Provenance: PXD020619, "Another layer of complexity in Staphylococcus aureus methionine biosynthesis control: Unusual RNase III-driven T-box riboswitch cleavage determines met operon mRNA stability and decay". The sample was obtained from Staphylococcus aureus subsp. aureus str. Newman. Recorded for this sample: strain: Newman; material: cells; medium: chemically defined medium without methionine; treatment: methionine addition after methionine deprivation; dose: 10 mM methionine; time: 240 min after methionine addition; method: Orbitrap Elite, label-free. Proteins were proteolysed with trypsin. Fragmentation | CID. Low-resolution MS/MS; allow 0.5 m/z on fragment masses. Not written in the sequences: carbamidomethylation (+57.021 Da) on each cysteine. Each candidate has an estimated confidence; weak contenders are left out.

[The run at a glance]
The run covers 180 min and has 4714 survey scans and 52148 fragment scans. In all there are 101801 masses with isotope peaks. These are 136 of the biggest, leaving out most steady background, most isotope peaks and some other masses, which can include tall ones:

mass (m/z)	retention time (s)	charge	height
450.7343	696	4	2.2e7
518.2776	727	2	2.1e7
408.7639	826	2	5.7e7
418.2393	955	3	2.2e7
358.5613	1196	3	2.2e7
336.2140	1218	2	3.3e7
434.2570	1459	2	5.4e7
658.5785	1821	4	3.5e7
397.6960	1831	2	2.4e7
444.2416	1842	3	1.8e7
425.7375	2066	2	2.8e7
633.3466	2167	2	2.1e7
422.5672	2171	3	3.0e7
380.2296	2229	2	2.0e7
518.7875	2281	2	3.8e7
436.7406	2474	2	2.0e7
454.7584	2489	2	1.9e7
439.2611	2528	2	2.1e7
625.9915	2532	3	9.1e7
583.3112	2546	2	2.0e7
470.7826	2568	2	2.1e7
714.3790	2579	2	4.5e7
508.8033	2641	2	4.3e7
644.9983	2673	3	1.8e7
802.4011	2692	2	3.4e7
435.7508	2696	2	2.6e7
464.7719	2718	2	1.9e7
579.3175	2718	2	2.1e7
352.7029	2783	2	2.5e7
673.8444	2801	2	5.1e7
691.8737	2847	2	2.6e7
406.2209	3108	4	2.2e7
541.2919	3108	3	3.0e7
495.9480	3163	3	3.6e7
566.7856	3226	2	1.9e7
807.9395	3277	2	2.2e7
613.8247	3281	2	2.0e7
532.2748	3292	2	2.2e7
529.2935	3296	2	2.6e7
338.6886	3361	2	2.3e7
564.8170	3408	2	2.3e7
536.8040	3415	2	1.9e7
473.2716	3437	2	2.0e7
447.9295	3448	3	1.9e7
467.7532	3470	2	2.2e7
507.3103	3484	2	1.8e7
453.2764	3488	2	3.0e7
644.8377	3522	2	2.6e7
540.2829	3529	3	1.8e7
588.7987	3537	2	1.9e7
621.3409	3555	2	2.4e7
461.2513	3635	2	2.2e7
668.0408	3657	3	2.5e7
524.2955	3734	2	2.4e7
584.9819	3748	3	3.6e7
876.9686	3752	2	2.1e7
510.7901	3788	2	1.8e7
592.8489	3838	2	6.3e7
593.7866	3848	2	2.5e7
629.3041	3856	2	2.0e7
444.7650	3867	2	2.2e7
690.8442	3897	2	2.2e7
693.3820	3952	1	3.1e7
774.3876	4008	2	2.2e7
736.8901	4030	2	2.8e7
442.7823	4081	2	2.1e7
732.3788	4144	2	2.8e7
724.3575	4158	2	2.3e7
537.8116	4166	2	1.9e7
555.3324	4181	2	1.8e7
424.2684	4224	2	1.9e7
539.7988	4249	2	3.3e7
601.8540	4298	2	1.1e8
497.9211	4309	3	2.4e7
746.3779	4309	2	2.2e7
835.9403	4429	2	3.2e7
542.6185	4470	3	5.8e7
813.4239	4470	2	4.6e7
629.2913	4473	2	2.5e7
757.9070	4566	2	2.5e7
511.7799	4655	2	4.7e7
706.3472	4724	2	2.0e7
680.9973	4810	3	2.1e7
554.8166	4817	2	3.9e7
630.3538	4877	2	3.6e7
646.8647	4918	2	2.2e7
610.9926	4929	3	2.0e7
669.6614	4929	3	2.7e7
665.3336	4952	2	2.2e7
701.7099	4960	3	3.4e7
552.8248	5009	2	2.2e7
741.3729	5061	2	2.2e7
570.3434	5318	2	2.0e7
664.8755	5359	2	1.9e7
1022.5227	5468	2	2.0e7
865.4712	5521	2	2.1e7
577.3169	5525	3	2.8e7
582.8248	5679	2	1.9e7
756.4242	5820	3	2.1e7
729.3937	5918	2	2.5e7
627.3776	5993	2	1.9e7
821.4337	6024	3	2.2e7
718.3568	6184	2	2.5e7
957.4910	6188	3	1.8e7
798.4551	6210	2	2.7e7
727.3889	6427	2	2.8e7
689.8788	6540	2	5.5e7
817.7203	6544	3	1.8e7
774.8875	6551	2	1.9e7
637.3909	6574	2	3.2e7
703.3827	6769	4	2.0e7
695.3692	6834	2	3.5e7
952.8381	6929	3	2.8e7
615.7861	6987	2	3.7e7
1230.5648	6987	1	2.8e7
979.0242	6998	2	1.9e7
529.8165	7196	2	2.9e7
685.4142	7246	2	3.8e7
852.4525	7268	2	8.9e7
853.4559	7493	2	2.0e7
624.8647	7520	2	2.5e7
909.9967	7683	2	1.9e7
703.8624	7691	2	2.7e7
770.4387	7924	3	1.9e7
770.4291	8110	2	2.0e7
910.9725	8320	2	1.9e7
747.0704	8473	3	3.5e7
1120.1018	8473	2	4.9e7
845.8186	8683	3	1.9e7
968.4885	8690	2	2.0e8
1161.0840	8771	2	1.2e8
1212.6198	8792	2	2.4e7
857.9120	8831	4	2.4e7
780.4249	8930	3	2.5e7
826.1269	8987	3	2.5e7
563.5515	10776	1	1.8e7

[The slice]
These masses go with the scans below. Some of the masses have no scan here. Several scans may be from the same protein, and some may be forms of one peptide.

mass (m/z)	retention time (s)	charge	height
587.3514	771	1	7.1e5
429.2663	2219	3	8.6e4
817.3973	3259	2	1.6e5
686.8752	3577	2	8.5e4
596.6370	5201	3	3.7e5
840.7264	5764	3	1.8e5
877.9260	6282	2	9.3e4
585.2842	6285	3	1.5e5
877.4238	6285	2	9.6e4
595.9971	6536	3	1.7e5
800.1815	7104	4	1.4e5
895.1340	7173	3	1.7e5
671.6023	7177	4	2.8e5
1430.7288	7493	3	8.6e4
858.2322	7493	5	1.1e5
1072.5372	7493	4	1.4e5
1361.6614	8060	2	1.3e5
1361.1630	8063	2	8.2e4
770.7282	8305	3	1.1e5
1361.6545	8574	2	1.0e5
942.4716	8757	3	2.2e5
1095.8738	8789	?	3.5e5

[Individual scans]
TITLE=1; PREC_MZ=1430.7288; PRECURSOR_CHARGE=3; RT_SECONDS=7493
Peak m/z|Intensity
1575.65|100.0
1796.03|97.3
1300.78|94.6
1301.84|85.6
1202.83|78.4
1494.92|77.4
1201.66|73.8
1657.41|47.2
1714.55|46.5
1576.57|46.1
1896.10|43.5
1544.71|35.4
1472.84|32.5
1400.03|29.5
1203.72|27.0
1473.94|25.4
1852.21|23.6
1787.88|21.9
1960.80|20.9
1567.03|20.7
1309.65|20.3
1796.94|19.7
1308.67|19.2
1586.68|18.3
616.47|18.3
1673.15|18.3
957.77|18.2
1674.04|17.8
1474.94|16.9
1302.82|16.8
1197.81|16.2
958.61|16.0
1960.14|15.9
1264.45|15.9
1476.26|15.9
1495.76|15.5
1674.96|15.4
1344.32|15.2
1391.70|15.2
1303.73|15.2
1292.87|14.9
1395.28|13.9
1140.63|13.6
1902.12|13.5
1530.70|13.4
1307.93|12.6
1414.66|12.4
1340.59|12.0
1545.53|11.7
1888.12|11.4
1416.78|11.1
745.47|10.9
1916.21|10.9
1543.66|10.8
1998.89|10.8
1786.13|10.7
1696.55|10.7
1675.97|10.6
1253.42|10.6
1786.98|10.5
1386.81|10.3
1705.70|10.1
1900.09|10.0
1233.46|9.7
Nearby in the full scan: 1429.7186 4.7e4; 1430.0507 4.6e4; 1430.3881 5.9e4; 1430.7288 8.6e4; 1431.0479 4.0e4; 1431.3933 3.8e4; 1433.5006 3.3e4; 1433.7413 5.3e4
Rank 1: GNVVESIYNYPTHQ[+0.9840]TFFSSSDKLSIGDVPFIVEESKPR as its M+2 isotope [75%] or GNVVESIYN[+0.9840]YPTHQTFFSSSDKLSIGDVPFIVEESKPR as its M+2 isotope [10%]
Source protein: Pyridine nucleotide-disulphide oxidoreductase (NWMN_1388, A0A0H3K8L5), if the peptide is right
Fragment ions under the best match:
- 616.47: y5
- 745.47: y6
- 1201.66: y10
- 1300.78: y11
- 1472.84: y13
- 1673.15: y15
- 1786.13: y16
- 1292.87: y23²⁺
- 1476.26: y26²⁺
- 1575.65: y28²⁺
- 1852.21: y32²⁺
- 1960.14: y34²⁺
- 1998.89: b17
- 1308.67: b23²⁺
- 1494.92: b27²⁺
- 1544.71: b28²⁺
- 1586.68: b14-NH3
- 957.77: y8 or y17²⁺
- 1301.84: y11 M+1
- 1473.94: y13 M+1
- 1674.04: y15 M+1
- 1786.98: y16 M+1

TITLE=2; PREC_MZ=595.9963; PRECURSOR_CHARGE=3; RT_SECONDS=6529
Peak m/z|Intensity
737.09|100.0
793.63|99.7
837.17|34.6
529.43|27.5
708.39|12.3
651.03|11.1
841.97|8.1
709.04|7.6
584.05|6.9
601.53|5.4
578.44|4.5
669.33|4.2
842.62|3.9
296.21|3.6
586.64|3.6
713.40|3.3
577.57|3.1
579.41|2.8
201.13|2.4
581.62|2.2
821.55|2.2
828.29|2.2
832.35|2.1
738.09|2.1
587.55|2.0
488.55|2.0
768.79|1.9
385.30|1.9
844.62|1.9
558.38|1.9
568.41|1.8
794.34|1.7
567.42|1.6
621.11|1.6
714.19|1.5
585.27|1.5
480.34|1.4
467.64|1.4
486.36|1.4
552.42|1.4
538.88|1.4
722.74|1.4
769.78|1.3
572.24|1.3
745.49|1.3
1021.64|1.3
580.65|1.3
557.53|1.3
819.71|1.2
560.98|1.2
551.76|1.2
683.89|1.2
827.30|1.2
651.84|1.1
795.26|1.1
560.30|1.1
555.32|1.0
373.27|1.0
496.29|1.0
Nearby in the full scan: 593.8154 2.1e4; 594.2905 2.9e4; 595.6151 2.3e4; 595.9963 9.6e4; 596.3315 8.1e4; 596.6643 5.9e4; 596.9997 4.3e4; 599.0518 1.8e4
Rank 1: LSIGDVPFIVEESKPR [99%]
Source protein: Pyridine nucleotide-disulphide oxidoreductase (NWMN_1388, A0A0H3K8L5)
Fragment ions:
- 601.53: y10²⁺
- 651.03: y11²⁺
- 708.39: y12²⁺
- 737.09: y13²⁺
- 793.63: y14²⁺
- 529.43: y14³⁺
- 837.17: y15²⁺
- 201.13: b2
- 296.21: b3-H2O

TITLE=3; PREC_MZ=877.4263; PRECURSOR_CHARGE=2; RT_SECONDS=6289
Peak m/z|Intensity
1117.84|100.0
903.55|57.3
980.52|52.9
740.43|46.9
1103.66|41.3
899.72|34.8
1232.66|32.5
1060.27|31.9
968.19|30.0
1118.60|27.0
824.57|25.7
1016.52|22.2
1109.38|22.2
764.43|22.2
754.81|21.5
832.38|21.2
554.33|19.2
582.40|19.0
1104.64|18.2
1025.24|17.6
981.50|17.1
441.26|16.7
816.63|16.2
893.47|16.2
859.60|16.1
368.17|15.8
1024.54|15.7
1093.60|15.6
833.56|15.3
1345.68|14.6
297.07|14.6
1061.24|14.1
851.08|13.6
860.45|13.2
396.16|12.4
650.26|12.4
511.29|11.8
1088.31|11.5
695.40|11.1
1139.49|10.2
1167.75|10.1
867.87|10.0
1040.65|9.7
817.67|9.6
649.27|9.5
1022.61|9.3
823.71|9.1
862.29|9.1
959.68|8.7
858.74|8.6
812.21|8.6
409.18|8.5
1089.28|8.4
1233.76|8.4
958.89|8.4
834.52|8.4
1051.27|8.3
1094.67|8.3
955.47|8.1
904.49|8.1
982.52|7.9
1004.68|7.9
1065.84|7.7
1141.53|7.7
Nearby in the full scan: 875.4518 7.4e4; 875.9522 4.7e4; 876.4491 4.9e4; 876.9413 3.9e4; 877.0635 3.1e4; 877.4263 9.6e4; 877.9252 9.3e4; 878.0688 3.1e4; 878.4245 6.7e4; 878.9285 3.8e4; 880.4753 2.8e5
Rank 1: MNYLESLYWIHER [99%]
Source protein: Dihydrofolate synthase/folylpolyglutamate synthase (folC, A0A0H3KD82)
Fragment ions:
- 441.26: y3
- 554.33: y4
- 740.43: y5
- 903.55: y6
- 1016.52: y7
- 1103.66: y8
- 1232.66: y9
- 1345.68: y10
- 812.21: y12²⁺
- 409.18: b3
- 904.49: y6 M+1
- 1104.64: y8 M+1
- 1233.76: y9 M+1

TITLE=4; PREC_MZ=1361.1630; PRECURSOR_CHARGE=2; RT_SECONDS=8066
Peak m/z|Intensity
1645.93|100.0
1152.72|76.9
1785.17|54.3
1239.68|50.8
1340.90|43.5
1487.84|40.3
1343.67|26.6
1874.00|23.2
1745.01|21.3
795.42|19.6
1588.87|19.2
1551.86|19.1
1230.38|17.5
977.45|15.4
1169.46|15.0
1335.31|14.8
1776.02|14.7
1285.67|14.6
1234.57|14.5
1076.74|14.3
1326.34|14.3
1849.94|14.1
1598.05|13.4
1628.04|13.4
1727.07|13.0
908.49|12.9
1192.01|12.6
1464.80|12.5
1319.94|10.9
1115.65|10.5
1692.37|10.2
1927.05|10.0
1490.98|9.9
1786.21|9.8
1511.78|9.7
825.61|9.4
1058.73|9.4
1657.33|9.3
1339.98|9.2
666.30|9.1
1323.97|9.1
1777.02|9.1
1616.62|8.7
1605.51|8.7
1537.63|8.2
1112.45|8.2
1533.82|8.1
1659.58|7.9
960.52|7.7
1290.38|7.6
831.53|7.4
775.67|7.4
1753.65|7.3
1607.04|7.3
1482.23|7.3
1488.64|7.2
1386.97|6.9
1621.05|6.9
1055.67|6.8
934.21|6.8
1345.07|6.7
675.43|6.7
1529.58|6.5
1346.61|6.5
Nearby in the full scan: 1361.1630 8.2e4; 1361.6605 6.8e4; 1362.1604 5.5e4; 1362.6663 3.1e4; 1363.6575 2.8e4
Rank 1: TALVENGYEVGTFTSPFIETFNER [99%]
Source protein: Dihydrofolate synthase/folylpolyglutamate synthase (folC, A0A0H3KD82)
Fragment ions:
- 666.30: y5
- 795.42: y6
- 908.49: y7
- 1055.67: y8
- 1152.72: y9
- 1239.68: y10
- 1340.90: y11
- 1487.84: y12
- 1588.87: y13
- 1645.93: y14
- 1745.01: y15
- 1874.00: y16
- 977.45: b9
- 1076.74: b10
- 1234.57: b12
- 1927.05: b18
- 831.53: b8-NH3
- 960.52: b9-NH3
- 1058.73: b10-H2O
- 1115.65: b11-H2O
- 1464.80: b14-H2O
- 1551.86: b15-H2O
- 1488.64: y12 M+1

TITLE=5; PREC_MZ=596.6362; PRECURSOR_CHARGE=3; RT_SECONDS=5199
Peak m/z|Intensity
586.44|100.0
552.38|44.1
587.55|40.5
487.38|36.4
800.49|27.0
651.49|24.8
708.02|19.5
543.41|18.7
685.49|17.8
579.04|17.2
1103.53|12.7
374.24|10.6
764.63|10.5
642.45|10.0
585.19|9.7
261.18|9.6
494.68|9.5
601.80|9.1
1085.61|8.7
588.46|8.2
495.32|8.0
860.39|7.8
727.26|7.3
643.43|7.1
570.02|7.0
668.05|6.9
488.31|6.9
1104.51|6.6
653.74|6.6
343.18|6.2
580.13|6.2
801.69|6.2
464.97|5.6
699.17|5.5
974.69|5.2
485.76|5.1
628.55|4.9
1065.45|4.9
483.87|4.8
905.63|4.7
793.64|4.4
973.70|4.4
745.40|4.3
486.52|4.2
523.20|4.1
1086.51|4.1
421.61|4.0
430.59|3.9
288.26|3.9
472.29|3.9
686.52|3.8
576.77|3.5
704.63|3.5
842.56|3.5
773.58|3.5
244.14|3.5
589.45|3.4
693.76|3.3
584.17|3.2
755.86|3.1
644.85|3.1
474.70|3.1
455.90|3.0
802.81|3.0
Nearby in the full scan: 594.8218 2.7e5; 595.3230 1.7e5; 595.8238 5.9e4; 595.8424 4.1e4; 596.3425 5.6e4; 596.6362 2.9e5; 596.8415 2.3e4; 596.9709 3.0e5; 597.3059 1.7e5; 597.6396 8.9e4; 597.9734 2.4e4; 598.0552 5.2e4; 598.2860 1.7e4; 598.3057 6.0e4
Rank 1: EAHPYFDQDVVIIGGK [99%]
Source protein: Pyridine nucleotide-disulphide oxidoreductase (NWMN_1388, A0A0H3K8L5)
Fragment ions:
- 261.18: y3
- 374.24: y4
- 487.38: y5
- 586.44: y6
- 685.49: y7
- 800.49: y8
- 464.97: y9²⁺
- 745.40: b6
- 860.39: b7
- 494.68: b8²⁺
- 1103.53: b9
- 552.38: b9²⁺
- 601.80: b10²⁺
- 651.49: b11²⁺
- 708.02: b12²⁺
- 764.63: b13²⁺
- 543.41: b9-H2O²⁺
- 642.45: b11-H2O²⁺
- 488.31: y5 M+1
- 587.55: y6 M+1
- 686.52: y7 M+1
- 801.69: y8 M+1
- 1104.51: b9 M+1

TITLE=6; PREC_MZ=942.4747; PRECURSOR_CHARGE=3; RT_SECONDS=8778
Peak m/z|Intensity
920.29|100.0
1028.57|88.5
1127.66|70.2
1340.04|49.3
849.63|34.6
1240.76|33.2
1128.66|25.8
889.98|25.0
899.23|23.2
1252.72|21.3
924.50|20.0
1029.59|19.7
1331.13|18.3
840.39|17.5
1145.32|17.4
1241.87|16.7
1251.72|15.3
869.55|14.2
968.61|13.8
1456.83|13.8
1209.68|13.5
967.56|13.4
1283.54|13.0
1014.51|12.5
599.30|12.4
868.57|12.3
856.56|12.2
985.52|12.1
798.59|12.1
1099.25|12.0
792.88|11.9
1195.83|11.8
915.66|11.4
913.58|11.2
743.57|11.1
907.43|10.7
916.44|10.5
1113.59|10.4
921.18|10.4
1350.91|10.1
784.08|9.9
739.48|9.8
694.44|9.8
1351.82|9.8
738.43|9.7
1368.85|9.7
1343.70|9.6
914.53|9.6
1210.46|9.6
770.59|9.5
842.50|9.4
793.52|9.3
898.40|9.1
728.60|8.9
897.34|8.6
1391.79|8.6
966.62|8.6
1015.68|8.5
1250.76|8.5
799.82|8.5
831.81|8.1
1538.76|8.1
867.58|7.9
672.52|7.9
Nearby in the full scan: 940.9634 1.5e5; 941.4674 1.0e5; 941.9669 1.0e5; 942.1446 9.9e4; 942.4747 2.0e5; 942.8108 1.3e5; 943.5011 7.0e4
Rank 1: KEEIVGSIENDEIQLVDDYVEFIK as its M+1 isotope [85%]
Source protein: Dihydrofolate synthase/folylpolyglutamate synthase (folC, A0A0H3KD82)
Fragment ions:
- 798.59: y6
- 913.58: y7
- 1028.57: y8
- 1127.66: y9
- 1240.76: y10
- 1368.85: y11
- 920.29: y15²⁺
- 1113.59: y19²⁺
- 743.57: b7
- 856.56: b8
- 1343.70: b12
- 672.52: b12²⁺
- 1456.83: b13
- 792.88: b14²⁺
- 849.63: b15²⁺
- 899.23: b16²⁺
- 1145.32: b20²⁺
- 1209.68: b21²⁺
- 1340.04: b23²⁺
- 967.56: b9-H2O
- 968.61: b9-NH3
- 784.08: b14-H2O²⁺
- 1029.59: y8 M+1
- 1128.66: y9 M+1
- 1241.87: y10 M+1

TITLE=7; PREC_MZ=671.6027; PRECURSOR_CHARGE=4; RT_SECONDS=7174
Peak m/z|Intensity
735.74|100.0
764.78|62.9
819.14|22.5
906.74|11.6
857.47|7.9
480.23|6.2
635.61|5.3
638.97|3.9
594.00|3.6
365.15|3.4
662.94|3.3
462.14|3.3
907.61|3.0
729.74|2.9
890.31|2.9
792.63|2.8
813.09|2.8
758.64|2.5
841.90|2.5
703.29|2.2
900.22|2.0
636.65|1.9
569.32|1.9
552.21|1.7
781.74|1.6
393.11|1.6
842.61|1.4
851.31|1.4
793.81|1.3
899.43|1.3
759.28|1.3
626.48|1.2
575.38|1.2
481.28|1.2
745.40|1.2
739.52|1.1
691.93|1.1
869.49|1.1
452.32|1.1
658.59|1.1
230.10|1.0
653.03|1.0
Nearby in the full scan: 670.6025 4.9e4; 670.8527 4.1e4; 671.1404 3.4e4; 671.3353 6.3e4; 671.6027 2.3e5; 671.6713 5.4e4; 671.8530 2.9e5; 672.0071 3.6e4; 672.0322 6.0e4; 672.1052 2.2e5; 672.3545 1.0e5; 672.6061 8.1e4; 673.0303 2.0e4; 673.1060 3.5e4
Rank 1: GGDYSPSIKPWILPNFTALVNHEK [99%]
Source protein: Pyridine nucleotide-disulphide oxidoreductase (NWMN_1388, A0A0H3K8L5)
Fragment ions:
- 635.61: y11²⁺
- 890.31: y15²⁺
- 703.29: y18³⁺
- 735.74: y19³⁺
- 764.78: y20³⁺
- 819.14: y21³⁺
- 857.47: y22³⁺
- 480.23: b5
- 462.14: b5-H2O
- 365.15: a4
- 481.28: b5 M+1

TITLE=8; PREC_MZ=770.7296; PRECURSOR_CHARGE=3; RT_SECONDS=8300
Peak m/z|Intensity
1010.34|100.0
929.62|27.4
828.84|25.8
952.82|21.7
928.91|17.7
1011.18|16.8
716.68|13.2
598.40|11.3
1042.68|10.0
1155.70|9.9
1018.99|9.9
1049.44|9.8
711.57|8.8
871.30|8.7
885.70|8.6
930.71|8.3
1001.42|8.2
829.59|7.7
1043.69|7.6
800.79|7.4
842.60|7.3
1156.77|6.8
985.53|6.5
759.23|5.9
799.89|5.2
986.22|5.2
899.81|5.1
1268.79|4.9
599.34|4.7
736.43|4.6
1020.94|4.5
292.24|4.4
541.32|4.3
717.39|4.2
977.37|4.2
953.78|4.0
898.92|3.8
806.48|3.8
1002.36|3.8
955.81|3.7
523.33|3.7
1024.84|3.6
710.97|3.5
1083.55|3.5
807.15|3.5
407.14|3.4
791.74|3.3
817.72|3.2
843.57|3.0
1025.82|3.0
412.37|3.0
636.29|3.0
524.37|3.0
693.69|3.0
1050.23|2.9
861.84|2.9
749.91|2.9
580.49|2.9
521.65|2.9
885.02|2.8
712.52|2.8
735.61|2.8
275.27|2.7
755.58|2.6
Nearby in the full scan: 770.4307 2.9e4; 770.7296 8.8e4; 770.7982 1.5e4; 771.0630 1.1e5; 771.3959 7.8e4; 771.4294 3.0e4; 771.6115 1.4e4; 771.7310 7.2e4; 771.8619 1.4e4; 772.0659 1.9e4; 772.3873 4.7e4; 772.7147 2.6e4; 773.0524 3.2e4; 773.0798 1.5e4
Rank 1: YKDYELETIILSMLGEHQK [99%]
Source protein: Dihydrofolate synthase/folylpolyglutamate synthase (folC, A0A0H3KD82)
Fragment ions:
- 412.37: y3
- 541.32: y4
- 598.40: y5
- 711.57: y6
- 842.60: y7
- 929.62: y8
- 871.30: y15²⁺
- 952.82: y16²⁺
- 1010.34: y17²⁺
- 292.24: b2
- 885.70: b15²⁺
- 1018.99: b17²⁺
- 1001.42: y17-H2O²⁺
- 1042.68: y9 or b8
- 1155.70: b9 or y10
- 599.34: y5 M+1
- 712.52: y6 M+1
- 843.57: y7 M+1
- 930.71: y8 M+1

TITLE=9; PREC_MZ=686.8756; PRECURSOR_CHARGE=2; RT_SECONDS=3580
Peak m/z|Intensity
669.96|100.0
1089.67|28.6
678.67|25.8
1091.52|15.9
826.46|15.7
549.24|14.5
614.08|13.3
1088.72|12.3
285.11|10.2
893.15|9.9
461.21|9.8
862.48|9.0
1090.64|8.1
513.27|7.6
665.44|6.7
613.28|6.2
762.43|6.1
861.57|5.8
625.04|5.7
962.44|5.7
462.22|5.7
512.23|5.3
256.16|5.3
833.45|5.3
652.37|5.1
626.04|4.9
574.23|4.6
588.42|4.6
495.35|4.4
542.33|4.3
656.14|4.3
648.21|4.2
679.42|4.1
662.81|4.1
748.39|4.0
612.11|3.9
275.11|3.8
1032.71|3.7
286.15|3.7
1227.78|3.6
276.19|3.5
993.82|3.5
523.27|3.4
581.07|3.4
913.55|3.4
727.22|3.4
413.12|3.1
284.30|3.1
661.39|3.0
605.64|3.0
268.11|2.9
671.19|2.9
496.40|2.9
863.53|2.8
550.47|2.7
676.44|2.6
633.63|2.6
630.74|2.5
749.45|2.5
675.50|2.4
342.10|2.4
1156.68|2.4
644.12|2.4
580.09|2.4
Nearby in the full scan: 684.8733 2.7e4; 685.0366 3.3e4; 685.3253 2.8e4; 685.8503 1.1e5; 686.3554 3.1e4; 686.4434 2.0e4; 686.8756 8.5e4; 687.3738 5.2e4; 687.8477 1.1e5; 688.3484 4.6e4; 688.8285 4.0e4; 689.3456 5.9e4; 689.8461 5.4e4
Rank 1: FHGGIIAQSMLAK [99%]
Source protein: Pyridine nucleotide-disulphide oxidoreductase (NWMN_1388, A0A0H3K8L5)
Fragment ions:
- 462.22: y4
- 549.24: y5
- 748.39: y7
- 861.57: y8
- 1088.72: y11
- 613.28: y12²⁺
- 285.11: b2
- 342.10: b3
- 512.23: b5
- 614.08: b12²⁺
- 678.67: parent-NH3²⁺
- 749.45: y7 M+1

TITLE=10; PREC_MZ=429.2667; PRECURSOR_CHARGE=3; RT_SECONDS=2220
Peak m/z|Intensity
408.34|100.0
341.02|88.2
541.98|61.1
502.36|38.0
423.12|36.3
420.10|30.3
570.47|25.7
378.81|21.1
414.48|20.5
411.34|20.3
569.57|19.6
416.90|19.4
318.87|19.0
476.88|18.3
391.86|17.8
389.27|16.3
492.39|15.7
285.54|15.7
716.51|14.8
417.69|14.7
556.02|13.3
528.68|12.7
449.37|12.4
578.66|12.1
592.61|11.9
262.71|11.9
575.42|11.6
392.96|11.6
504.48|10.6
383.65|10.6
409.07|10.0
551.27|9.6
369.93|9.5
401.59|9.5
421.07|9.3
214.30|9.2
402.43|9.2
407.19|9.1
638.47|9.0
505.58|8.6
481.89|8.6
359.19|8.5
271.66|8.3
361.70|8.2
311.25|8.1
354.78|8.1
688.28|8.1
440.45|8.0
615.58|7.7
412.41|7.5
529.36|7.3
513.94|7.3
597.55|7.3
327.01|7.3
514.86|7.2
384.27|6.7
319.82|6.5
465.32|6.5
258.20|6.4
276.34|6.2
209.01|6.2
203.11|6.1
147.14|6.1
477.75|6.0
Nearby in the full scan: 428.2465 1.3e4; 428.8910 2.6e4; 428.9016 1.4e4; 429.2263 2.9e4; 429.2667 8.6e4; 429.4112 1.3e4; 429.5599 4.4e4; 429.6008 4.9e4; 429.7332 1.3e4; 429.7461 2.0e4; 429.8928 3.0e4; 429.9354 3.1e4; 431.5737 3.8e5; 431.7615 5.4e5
Rank 1: RKGIDTLIIEK [99%]
Source protein: Pyridine nucleotide-disulphide oxidoreductase (NWMN_1388, A0A0H3K8L5)
Fragment ions:
- 147.14: y1
- 276.34: y2
- 389.27: y3
- 502.36: y4
- 615.58: y5
- 716.51: y6
- 449.37: b8²⁺
- 258.20: y2-H2O
- 440.45: b8-H2O²⁺
- 570.47: b5 or b10²⁺

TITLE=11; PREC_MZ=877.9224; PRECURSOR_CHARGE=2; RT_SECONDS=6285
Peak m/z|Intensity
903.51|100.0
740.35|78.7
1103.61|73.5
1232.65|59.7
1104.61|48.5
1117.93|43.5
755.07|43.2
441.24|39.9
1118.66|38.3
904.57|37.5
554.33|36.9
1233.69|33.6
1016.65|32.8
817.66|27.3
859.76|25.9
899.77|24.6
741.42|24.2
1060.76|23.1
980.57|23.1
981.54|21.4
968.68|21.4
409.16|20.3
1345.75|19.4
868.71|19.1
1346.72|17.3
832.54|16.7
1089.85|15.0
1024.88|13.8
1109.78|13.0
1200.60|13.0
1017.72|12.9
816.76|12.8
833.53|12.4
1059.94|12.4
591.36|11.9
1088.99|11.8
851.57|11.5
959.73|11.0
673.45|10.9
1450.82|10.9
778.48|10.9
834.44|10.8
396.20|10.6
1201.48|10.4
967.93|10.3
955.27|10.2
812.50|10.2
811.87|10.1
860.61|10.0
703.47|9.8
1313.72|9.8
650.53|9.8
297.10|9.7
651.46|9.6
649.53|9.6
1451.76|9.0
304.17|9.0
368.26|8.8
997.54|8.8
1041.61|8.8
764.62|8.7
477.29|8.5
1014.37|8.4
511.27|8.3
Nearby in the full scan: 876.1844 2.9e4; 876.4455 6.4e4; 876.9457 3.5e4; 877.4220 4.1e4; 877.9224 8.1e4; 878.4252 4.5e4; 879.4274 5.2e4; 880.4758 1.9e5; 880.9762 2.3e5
Rank 1: MNYLESLYWIHER as its M+1 isotope [99%]
Source protein: Dihydrofolate synthase/folylpolyglutamate synthase (folC, A0A0H3KD82)
Fragment ions:
- 304.17: y2
- 441.24: y3
- 554.33: y4
- 740.35: y5
- 903.51: y6
- 1016.65: y7
- 1103.61: y8
- 1232.65: y9
- 1345.75: y10
- 673.45: y10²⁺
- 755.07: y11²⁺
- 811.87: y12²⁺
- 409.16: b3
- 851.57: b7
- 1014.37: b8
- 1200.60: b9
- 1313.72: b10
- 1450.82: b11
- 997.54: b8-NH3
- 868.71: parent-H2O²⁺
- 741.42: y5 M+1
- 904.57: y6 M+1
- 1017.72: y7 M+1
- 1104.61: y8 M+1
- 1201.48: b9 M+1
- 1233.69: y9 M+1
- 1346.72: y10 M+1
- 1451.76: b11 M+1

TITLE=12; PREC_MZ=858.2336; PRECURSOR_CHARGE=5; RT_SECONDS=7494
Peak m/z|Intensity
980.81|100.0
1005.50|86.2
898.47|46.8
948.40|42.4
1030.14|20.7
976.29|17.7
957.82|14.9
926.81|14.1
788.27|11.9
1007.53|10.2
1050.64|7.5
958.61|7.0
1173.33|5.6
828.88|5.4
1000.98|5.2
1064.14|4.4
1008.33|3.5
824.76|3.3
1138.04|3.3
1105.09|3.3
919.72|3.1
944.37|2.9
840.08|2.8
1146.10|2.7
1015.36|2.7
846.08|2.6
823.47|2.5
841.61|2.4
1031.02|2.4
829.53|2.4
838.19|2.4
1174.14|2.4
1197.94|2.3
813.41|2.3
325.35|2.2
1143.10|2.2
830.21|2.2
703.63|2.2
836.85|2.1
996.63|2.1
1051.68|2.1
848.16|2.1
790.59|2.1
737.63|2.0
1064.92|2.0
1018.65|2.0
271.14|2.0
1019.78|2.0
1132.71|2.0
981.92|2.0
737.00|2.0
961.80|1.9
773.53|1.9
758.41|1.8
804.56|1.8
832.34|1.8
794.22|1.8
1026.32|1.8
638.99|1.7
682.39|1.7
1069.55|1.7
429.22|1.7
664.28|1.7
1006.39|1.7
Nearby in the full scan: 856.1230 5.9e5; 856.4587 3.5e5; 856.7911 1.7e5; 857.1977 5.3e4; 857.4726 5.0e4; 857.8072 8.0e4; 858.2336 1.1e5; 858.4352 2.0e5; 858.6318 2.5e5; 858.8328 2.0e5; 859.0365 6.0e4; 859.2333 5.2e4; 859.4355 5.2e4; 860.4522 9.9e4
Rank 1: GNVVESIYNYPTHQTFFSSSDKLSIGDVPFIVEESKPR [90%]
Source protein: Pyridine nucleotide-disulphide oxidoreductase (NWMN_1388, A0A0H3K8L5)
Fragment ions:
- 957.82: y8
- 1015.36: y18²⁺
- 1146.10: y21²⁺

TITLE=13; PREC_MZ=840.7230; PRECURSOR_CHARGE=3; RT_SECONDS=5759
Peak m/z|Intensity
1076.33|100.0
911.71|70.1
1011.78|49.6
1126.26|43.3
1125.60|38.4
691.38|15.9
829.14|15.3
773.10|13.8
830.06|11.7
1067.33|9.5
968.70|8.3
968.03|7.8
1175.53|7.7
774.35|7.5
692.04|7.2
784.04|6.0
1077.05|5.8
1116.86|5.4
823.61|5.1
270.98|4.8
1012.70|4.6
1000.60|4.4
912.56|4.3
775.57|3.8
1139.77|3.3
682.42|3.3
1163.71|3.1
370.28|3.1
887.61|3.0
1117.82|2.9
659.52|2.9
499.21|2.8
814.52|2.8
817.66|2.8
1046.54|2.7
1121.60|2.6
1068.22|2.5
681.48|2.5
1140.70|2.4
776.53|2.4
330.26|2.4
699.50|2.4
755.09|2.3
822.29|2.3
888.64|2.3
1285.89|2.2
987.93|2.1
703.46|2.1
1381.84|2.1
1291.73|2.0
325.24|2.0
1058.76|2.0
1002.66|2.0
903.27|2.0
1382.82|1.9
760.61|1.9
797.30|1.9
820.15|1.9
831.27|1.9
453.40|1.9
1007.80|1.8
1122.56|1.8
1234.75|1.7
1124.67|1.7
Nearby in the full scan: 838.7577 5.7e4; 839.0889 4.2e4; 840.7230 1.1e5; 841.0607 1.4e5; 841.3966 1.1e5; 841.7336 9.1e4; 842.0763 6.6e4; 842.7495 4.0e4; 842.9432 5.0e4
Rank 1: GNVVESIYNYPTHQTFFSSSDK [90%]
Source protein: Pyridine nucleotide-disulphide oxidoreductase (NWMN_1388, A0A0H3K8L5)
Fragment ions:
- 1046.54: y9
- 691.38: y12²⁺
- 773.10: y13²⁺
- 911.71: y15²⁺
- 968.03: y16²⁺
- 1011.78: y17²⁺
- 1076.33: y18²⁺
- 1125.60: y19²⁺
- 270.98: b3
- 370.28: b4
- 499.21: b5
- 699.50: b7
- 1067.33: y18-H2O²⁺ or y18-NH3²⁺

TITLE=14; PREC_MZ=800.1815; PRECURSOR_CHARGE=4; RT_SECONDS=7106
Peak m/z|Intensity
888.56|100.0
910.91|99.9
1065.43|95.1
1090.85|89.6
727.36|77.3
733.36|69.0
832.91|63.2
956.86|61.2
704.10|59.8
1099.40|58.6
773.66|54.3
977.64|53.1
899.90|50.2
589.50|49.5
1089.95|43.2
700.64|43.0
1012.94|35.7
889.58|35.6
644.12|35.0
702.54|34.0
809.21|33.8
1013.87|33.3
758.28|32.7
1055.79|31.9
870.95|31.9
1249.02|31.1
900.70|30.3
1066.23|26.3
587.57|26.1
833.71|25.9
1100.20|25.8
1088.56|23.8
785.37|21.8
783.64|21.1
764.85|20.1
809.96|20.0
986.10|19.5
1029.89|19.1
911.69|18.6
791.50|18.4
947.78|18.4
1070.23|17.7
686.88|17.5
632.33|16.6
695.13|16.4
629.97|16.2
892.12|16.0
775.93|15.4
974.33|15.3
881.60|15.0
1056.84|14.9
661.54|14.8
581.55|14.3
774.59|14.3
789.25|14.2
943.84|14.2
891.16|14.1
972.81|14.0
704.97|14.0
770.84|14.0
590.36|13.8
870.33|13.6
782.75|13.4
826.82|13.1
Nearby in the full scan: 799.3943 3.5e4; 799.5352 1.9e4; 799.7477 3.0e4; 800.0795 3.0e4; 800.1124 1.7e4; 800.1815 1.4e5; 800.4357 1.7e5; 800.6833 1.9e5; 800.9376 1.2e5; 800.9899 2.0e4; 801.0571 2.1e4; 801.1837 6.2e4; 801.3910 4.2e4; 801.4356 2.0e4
Rank 1: IEQVHDKPLIILDGAHNSESIDALIDTIK [99%]
Source protein: Dihydrofolate synthase/folylpolyglutamate synthase (folC, A0A0H3KD82)
Fragment ions:
- 589.50: y5
- 702.54: y6
- 773.66: y7
- 888.56: y8
- 1088.56: y10
- 899.90: y17²⁺
- 956.86: y18²⁺
- 1012.94: y19²⁺
- 587.57: b10²⁺
- 644.12: b11²⁺
- 700.64: b12²⁺
- 758.28: b13²⁺
- 1055.79: b19²⁺
- 1099.40: b20²⁺
- 733.36: b20³⁺
- 1249.02: b23²⁺
- 590.36: y5 M+1
- 774.59: y7 M+1
- 889.58: y8 M+1

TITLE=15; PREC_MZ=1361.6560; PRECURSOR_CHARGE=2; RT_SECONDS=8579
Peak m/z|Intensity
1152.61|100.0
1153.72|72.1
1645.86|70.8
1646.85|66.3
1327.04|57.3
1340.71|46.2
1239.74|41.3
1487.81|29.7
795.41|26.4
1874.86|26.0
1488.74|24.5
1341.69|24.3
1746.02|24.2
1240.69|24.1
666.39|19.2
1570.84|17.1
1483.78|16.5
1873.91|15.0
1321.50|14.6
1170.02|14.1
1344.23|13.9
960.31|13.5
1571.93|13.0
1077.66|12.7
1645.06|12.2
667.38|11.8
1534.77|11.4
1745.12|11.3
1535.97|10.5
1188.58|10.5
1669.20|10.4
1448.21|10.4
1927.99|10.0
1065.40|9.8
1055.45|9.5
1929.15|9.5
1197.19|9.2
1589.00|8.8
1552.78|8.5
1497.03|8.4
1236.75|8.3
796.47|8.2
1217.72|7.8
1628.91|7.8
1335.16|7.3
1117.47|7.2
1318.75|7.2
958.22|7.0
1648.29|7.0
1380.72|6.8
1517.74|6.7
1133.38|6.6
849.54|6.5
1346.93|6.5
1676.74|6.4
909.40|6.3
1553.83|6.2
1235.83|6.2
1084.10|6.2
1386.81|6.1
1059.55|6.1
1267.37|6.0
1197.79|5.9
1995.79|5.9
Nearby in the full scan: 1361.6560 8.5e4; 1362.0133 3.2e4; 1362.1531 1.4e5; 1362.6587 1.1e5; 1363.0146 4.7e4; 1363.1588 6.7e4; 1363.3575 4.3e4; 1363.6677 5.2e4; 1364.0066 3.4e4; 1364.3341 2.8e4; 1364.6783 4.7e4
Relative to scan 4, this peptide measures about 0.99 Da heavier. Recurring here: that scan's y9, y10, y11, y12, y13, y14, y15 and y16.
Rank 1: TALVEN[+0.9840]GYEVGTFTSPFIETFNER [80%]
Source protein: Dihydrofolate synthase/folylpolyglutamate synthase (folC, A0A0H3KD82), if the peptide is right
Fragment ions:
- 666.39: y5
- 795.41: y6
- 1055.45: y8
- 1152.61: y9
- 1239.74: y10
- 1340.71: y11
- 1487.81: y12
- 1589.00: y13
- 1645.86: y14
- 1745.12: y15
- 1873.91: y16
- 849.54: b8
- 1077.66: b10
- 1235.83: b12
- 1483.78: b14
- 1570.84: b15
- 1927.99: b18
- 1628.91: y14-NH3
- 1059.55: b10-H2O
- 1117.47: b11-NH3
- 1217.72: b12-H2O
- 1552.78: b15-H2O
- 796.47: y6 M+1
- 1153.72: y9 M+1
- 1240.69: y10 M+1
- 1341.69: y11 M+1
- 1488.74: y12 M+1
- 1571.93: b15 M+1
- 1646.85: y14 M+1
- 1929.15: b18 M+1

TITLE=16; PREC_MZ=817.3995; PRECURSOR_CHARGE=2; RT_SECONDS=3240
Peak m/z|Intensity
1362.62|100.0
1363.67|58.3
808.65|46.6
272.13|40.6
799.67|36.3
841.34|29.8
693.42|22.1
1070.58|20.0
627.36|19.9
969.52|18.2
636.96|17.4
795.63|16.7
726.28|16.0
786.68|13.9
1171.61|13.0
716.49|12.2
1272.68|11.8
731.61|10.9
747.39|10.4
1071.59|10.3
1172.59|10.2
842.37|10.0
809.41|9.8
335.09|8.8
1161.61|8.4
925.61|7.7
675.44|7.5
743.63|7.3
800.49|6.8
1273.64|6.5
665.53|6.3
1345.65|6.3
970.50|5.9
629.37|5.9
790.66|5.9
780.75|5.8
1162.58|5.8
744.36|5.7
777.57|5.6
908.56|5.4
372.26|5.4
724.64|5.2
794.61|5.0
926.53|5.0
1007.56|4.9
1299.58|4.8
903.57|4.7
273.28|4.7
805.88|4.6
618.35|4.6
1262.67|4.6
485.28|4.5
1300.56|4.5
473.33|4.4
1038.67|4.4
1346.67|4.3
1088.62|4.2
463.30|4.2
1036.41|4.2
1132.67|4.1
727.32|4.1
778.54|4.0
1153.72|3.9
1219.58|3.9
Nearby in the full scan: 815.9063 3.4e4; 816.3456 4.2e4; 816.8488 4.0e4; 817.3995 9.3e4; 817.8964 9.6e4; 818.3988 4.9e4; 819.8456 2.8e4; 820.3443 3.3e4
Rank 1: FTITTTKDVYECR [99%]
Source protein: Pyridine nucleotide-disulphide oxidoreductase (NWMN_1388, A0A0H3K8L5)
Fragment ions:
- 335.09: y2
- 627.36: y4
- 726.28: y5
- 841.34: y6
- 969.52: y7
- 485.28: y7²⁺
- 1070.58: y8
- 1171.61: y9
- 1272.68: y10
- 636.96: y10²⁺
- 693.42: y11²⁺
- 463.30: b4
- 665.53: b6
- 908.56: b8
- 1007.56: b9
- 1299.58: b11
- 808.65: parent-H2O²⁺
- 727.32: y5 M+1
- 842.37: y6 M+1
- 970.50: y7 M+1
- 1071.59: y8 M+1
- 1172.59: y9 M+1
- 1273.64: y10 M+1
- 1300.56: b11 M+1

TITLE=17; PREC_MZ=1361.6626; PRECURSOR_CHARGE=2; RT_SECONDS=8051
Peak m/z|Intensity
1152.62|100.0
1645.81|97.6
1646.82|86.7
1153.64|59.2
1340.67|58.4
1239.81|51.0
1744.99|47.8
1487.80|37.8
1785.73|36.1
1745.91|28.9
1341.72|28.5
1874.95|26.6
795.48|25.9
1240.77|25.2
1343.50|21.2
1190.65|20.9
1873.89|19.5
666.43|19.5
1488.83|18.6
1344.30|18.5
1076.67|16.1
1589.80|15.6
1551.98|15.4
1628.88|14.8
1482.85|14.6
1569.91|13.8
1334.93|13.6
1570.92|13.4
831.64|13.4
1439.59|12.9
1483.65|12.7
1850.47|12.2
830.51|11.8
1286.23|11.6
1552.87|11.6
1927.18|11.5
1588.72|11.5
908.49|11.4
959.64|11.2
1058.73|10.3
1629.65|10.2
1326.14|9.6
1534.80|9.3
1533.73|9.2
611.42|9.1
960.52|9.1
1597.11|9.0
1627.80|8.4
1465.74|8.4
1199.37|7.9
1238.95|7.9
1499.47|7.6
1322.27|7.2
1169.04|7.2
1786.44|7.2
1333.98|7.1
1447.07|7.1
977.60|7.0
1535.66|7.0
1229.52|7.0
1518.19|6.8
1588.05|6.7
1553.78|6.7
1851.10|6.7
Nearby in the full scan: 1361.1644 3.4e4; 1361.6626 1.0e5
Rank 1: TALVENGYEVGTFTSPFIETFNER as its M+1 isotope [99%]
Source protein: Dihydrofolate synthase/folylpolyglutamate synthase (folC, A0A0H3KD82)
Fragment ions:
- 666.43: y5
- 795.48: y6
- 908.49: y7
- 1152.62: y9
- 1239.81: y10
- 1340.67: y11
- 1487.80: y12
- 1588.72: y13
- 1645.81: y14
- 1744.99: y15
- 1873.89: y16
- 1169.04: y20²⁺
- 977.60: b9
- 1076.67: b10
- 1482.85: b14
- 1569.91: b15
- 1927.18: b18
- 1627.80: y14-H2O
- 1628.88: y14-NH3
- 611.42: b6-NH3
- 830.51: b8-H2O
- 831.64: b8-NH3
- 959.64: b9-H2O
- 1058.73: b10-H2O
- 1465.74: b14-NH3
- 1153.64: y9 M+1
- 1240.77: y10 M+1
- 1341.72: y11 M+1
- 1488.83: y12 M+1
- 1570.92: b15 M+1
- 1646.82: y14 M+1
- 1745.91: y15 M+1
- 1874.95: y16 M+1

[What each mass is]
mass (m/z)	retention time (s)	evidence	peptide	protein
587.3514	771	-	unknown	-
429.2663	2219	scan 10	RKGIDTLIIEK	Pyridine nucleotide-disulphide oxidoreductase (A0A0H3K8L5)
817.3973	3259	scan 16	FTITTTKDVYECR	Pyridine nucleotide-disulphide oxidoreductase (A0A0H3K8L5)
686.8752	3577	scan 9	FHGGIIAQSMLAK	Pyridine nucleotide-disulphide oxidoreductase (A0A0H3K8L5)
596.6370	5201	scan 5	EAHPYFDQDVVIIGGK	Pyridine nucleotide-disulphide oxidoreductase (A0A0H3K8L5)
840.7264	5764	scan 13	GNVVESIYNYPTHQTFFSSSDK	Pyridine nucleotide-disulphide oxidoreductase (A0A0H3K8L5)
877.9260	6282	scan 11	MNYLESLYWIHER as its M+1 isotope	folC
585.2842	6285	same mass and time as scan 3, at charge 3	MNYLESLYWIHER	folC
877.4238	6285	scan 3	MNYLESLYWIHER	folC
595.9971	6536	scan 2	LSIGDVPFIVEESKPR	Pyridine nucleotide-disulphide oxidoreductase (A0A0H3K8L5)
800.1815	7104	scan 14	IEQVHDKPLIILDGAHNSESIDALIDTIK	folC
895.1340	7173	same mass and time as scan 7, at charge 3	GGDYSPSIKPWILPNFTALVNHEK	Pyridine nucleotide-disulphide oxidoreductase (A0A0H3K8L5)
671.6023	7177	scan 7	GGDYSPSIKPWILPNFTALVNHEK	Pyridine nucleotide-disulphide oxidoreductase (A0A0H3K8L5)
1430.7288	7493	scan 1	GNVVESIYNYPTHQ[+0.9840]TFFSSSDKLSIGDVPFIVEESKPR as its M+2 isotope (uncertain)	Pyridine nucleotide-disulphide oxidoreductase (A0A0H3K8L5), if the peptide is right
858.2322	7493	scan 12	GNVVESIYNYPTHQTFFSSSDKLSIGDVPFIVEESKPR	Pyridine nucleotide-disulphide oxidoreductase (A0A0H3K8L5)
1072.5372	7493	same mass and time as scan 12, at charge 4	GNVVESIYNYPTHQTFFSSSDKLSIGDVPFIVEESKPR	Pyridine nucleotide-disulphide oxidoreductase (A0A0H3K8L5)
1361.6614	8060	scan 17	TALVENGYEVGTFTSPFIETFNER as its M+1 isotope	folC
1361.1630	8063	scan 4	TALVENGYEVGTFTSPFIETFNER	folC
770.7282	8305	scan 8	YKDYELETIILSMLGEHQK	folC
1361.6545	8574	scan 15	TALVEN[+0.9840]GYEVGTFTSPFIETFNER (uncertain)	folC, if the peptide is right
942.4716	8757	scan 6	KEEIVGSIENDEIQLVDDYVEFIK as its M+1 isotope	folC
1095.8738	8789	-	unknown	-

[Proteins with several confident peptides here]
- Scans 2, 5, 7, 9, 10, 12, 13 and 16: 8 peptides of Pyridine nucleotide-disulphide oxidoreductase (NWMN_1388, A0A0H3K8L5). These scans cover residues 24-72, 107-119, 150-165, 188-211 and 309-321 of its 328 residues. Scan 1 may belong here too.
- Scans 3, 4, 6, 8, 11, 14 and 17: 5 peptides of Dihydrofolate synthase/folylpolyglutamate synthase (folC, A0A0H3KD82). These scans cover residues 1-13, 59-82, 240-258, 297-325 and 372-395 of its 423 residues. Scan 15 may belong here too.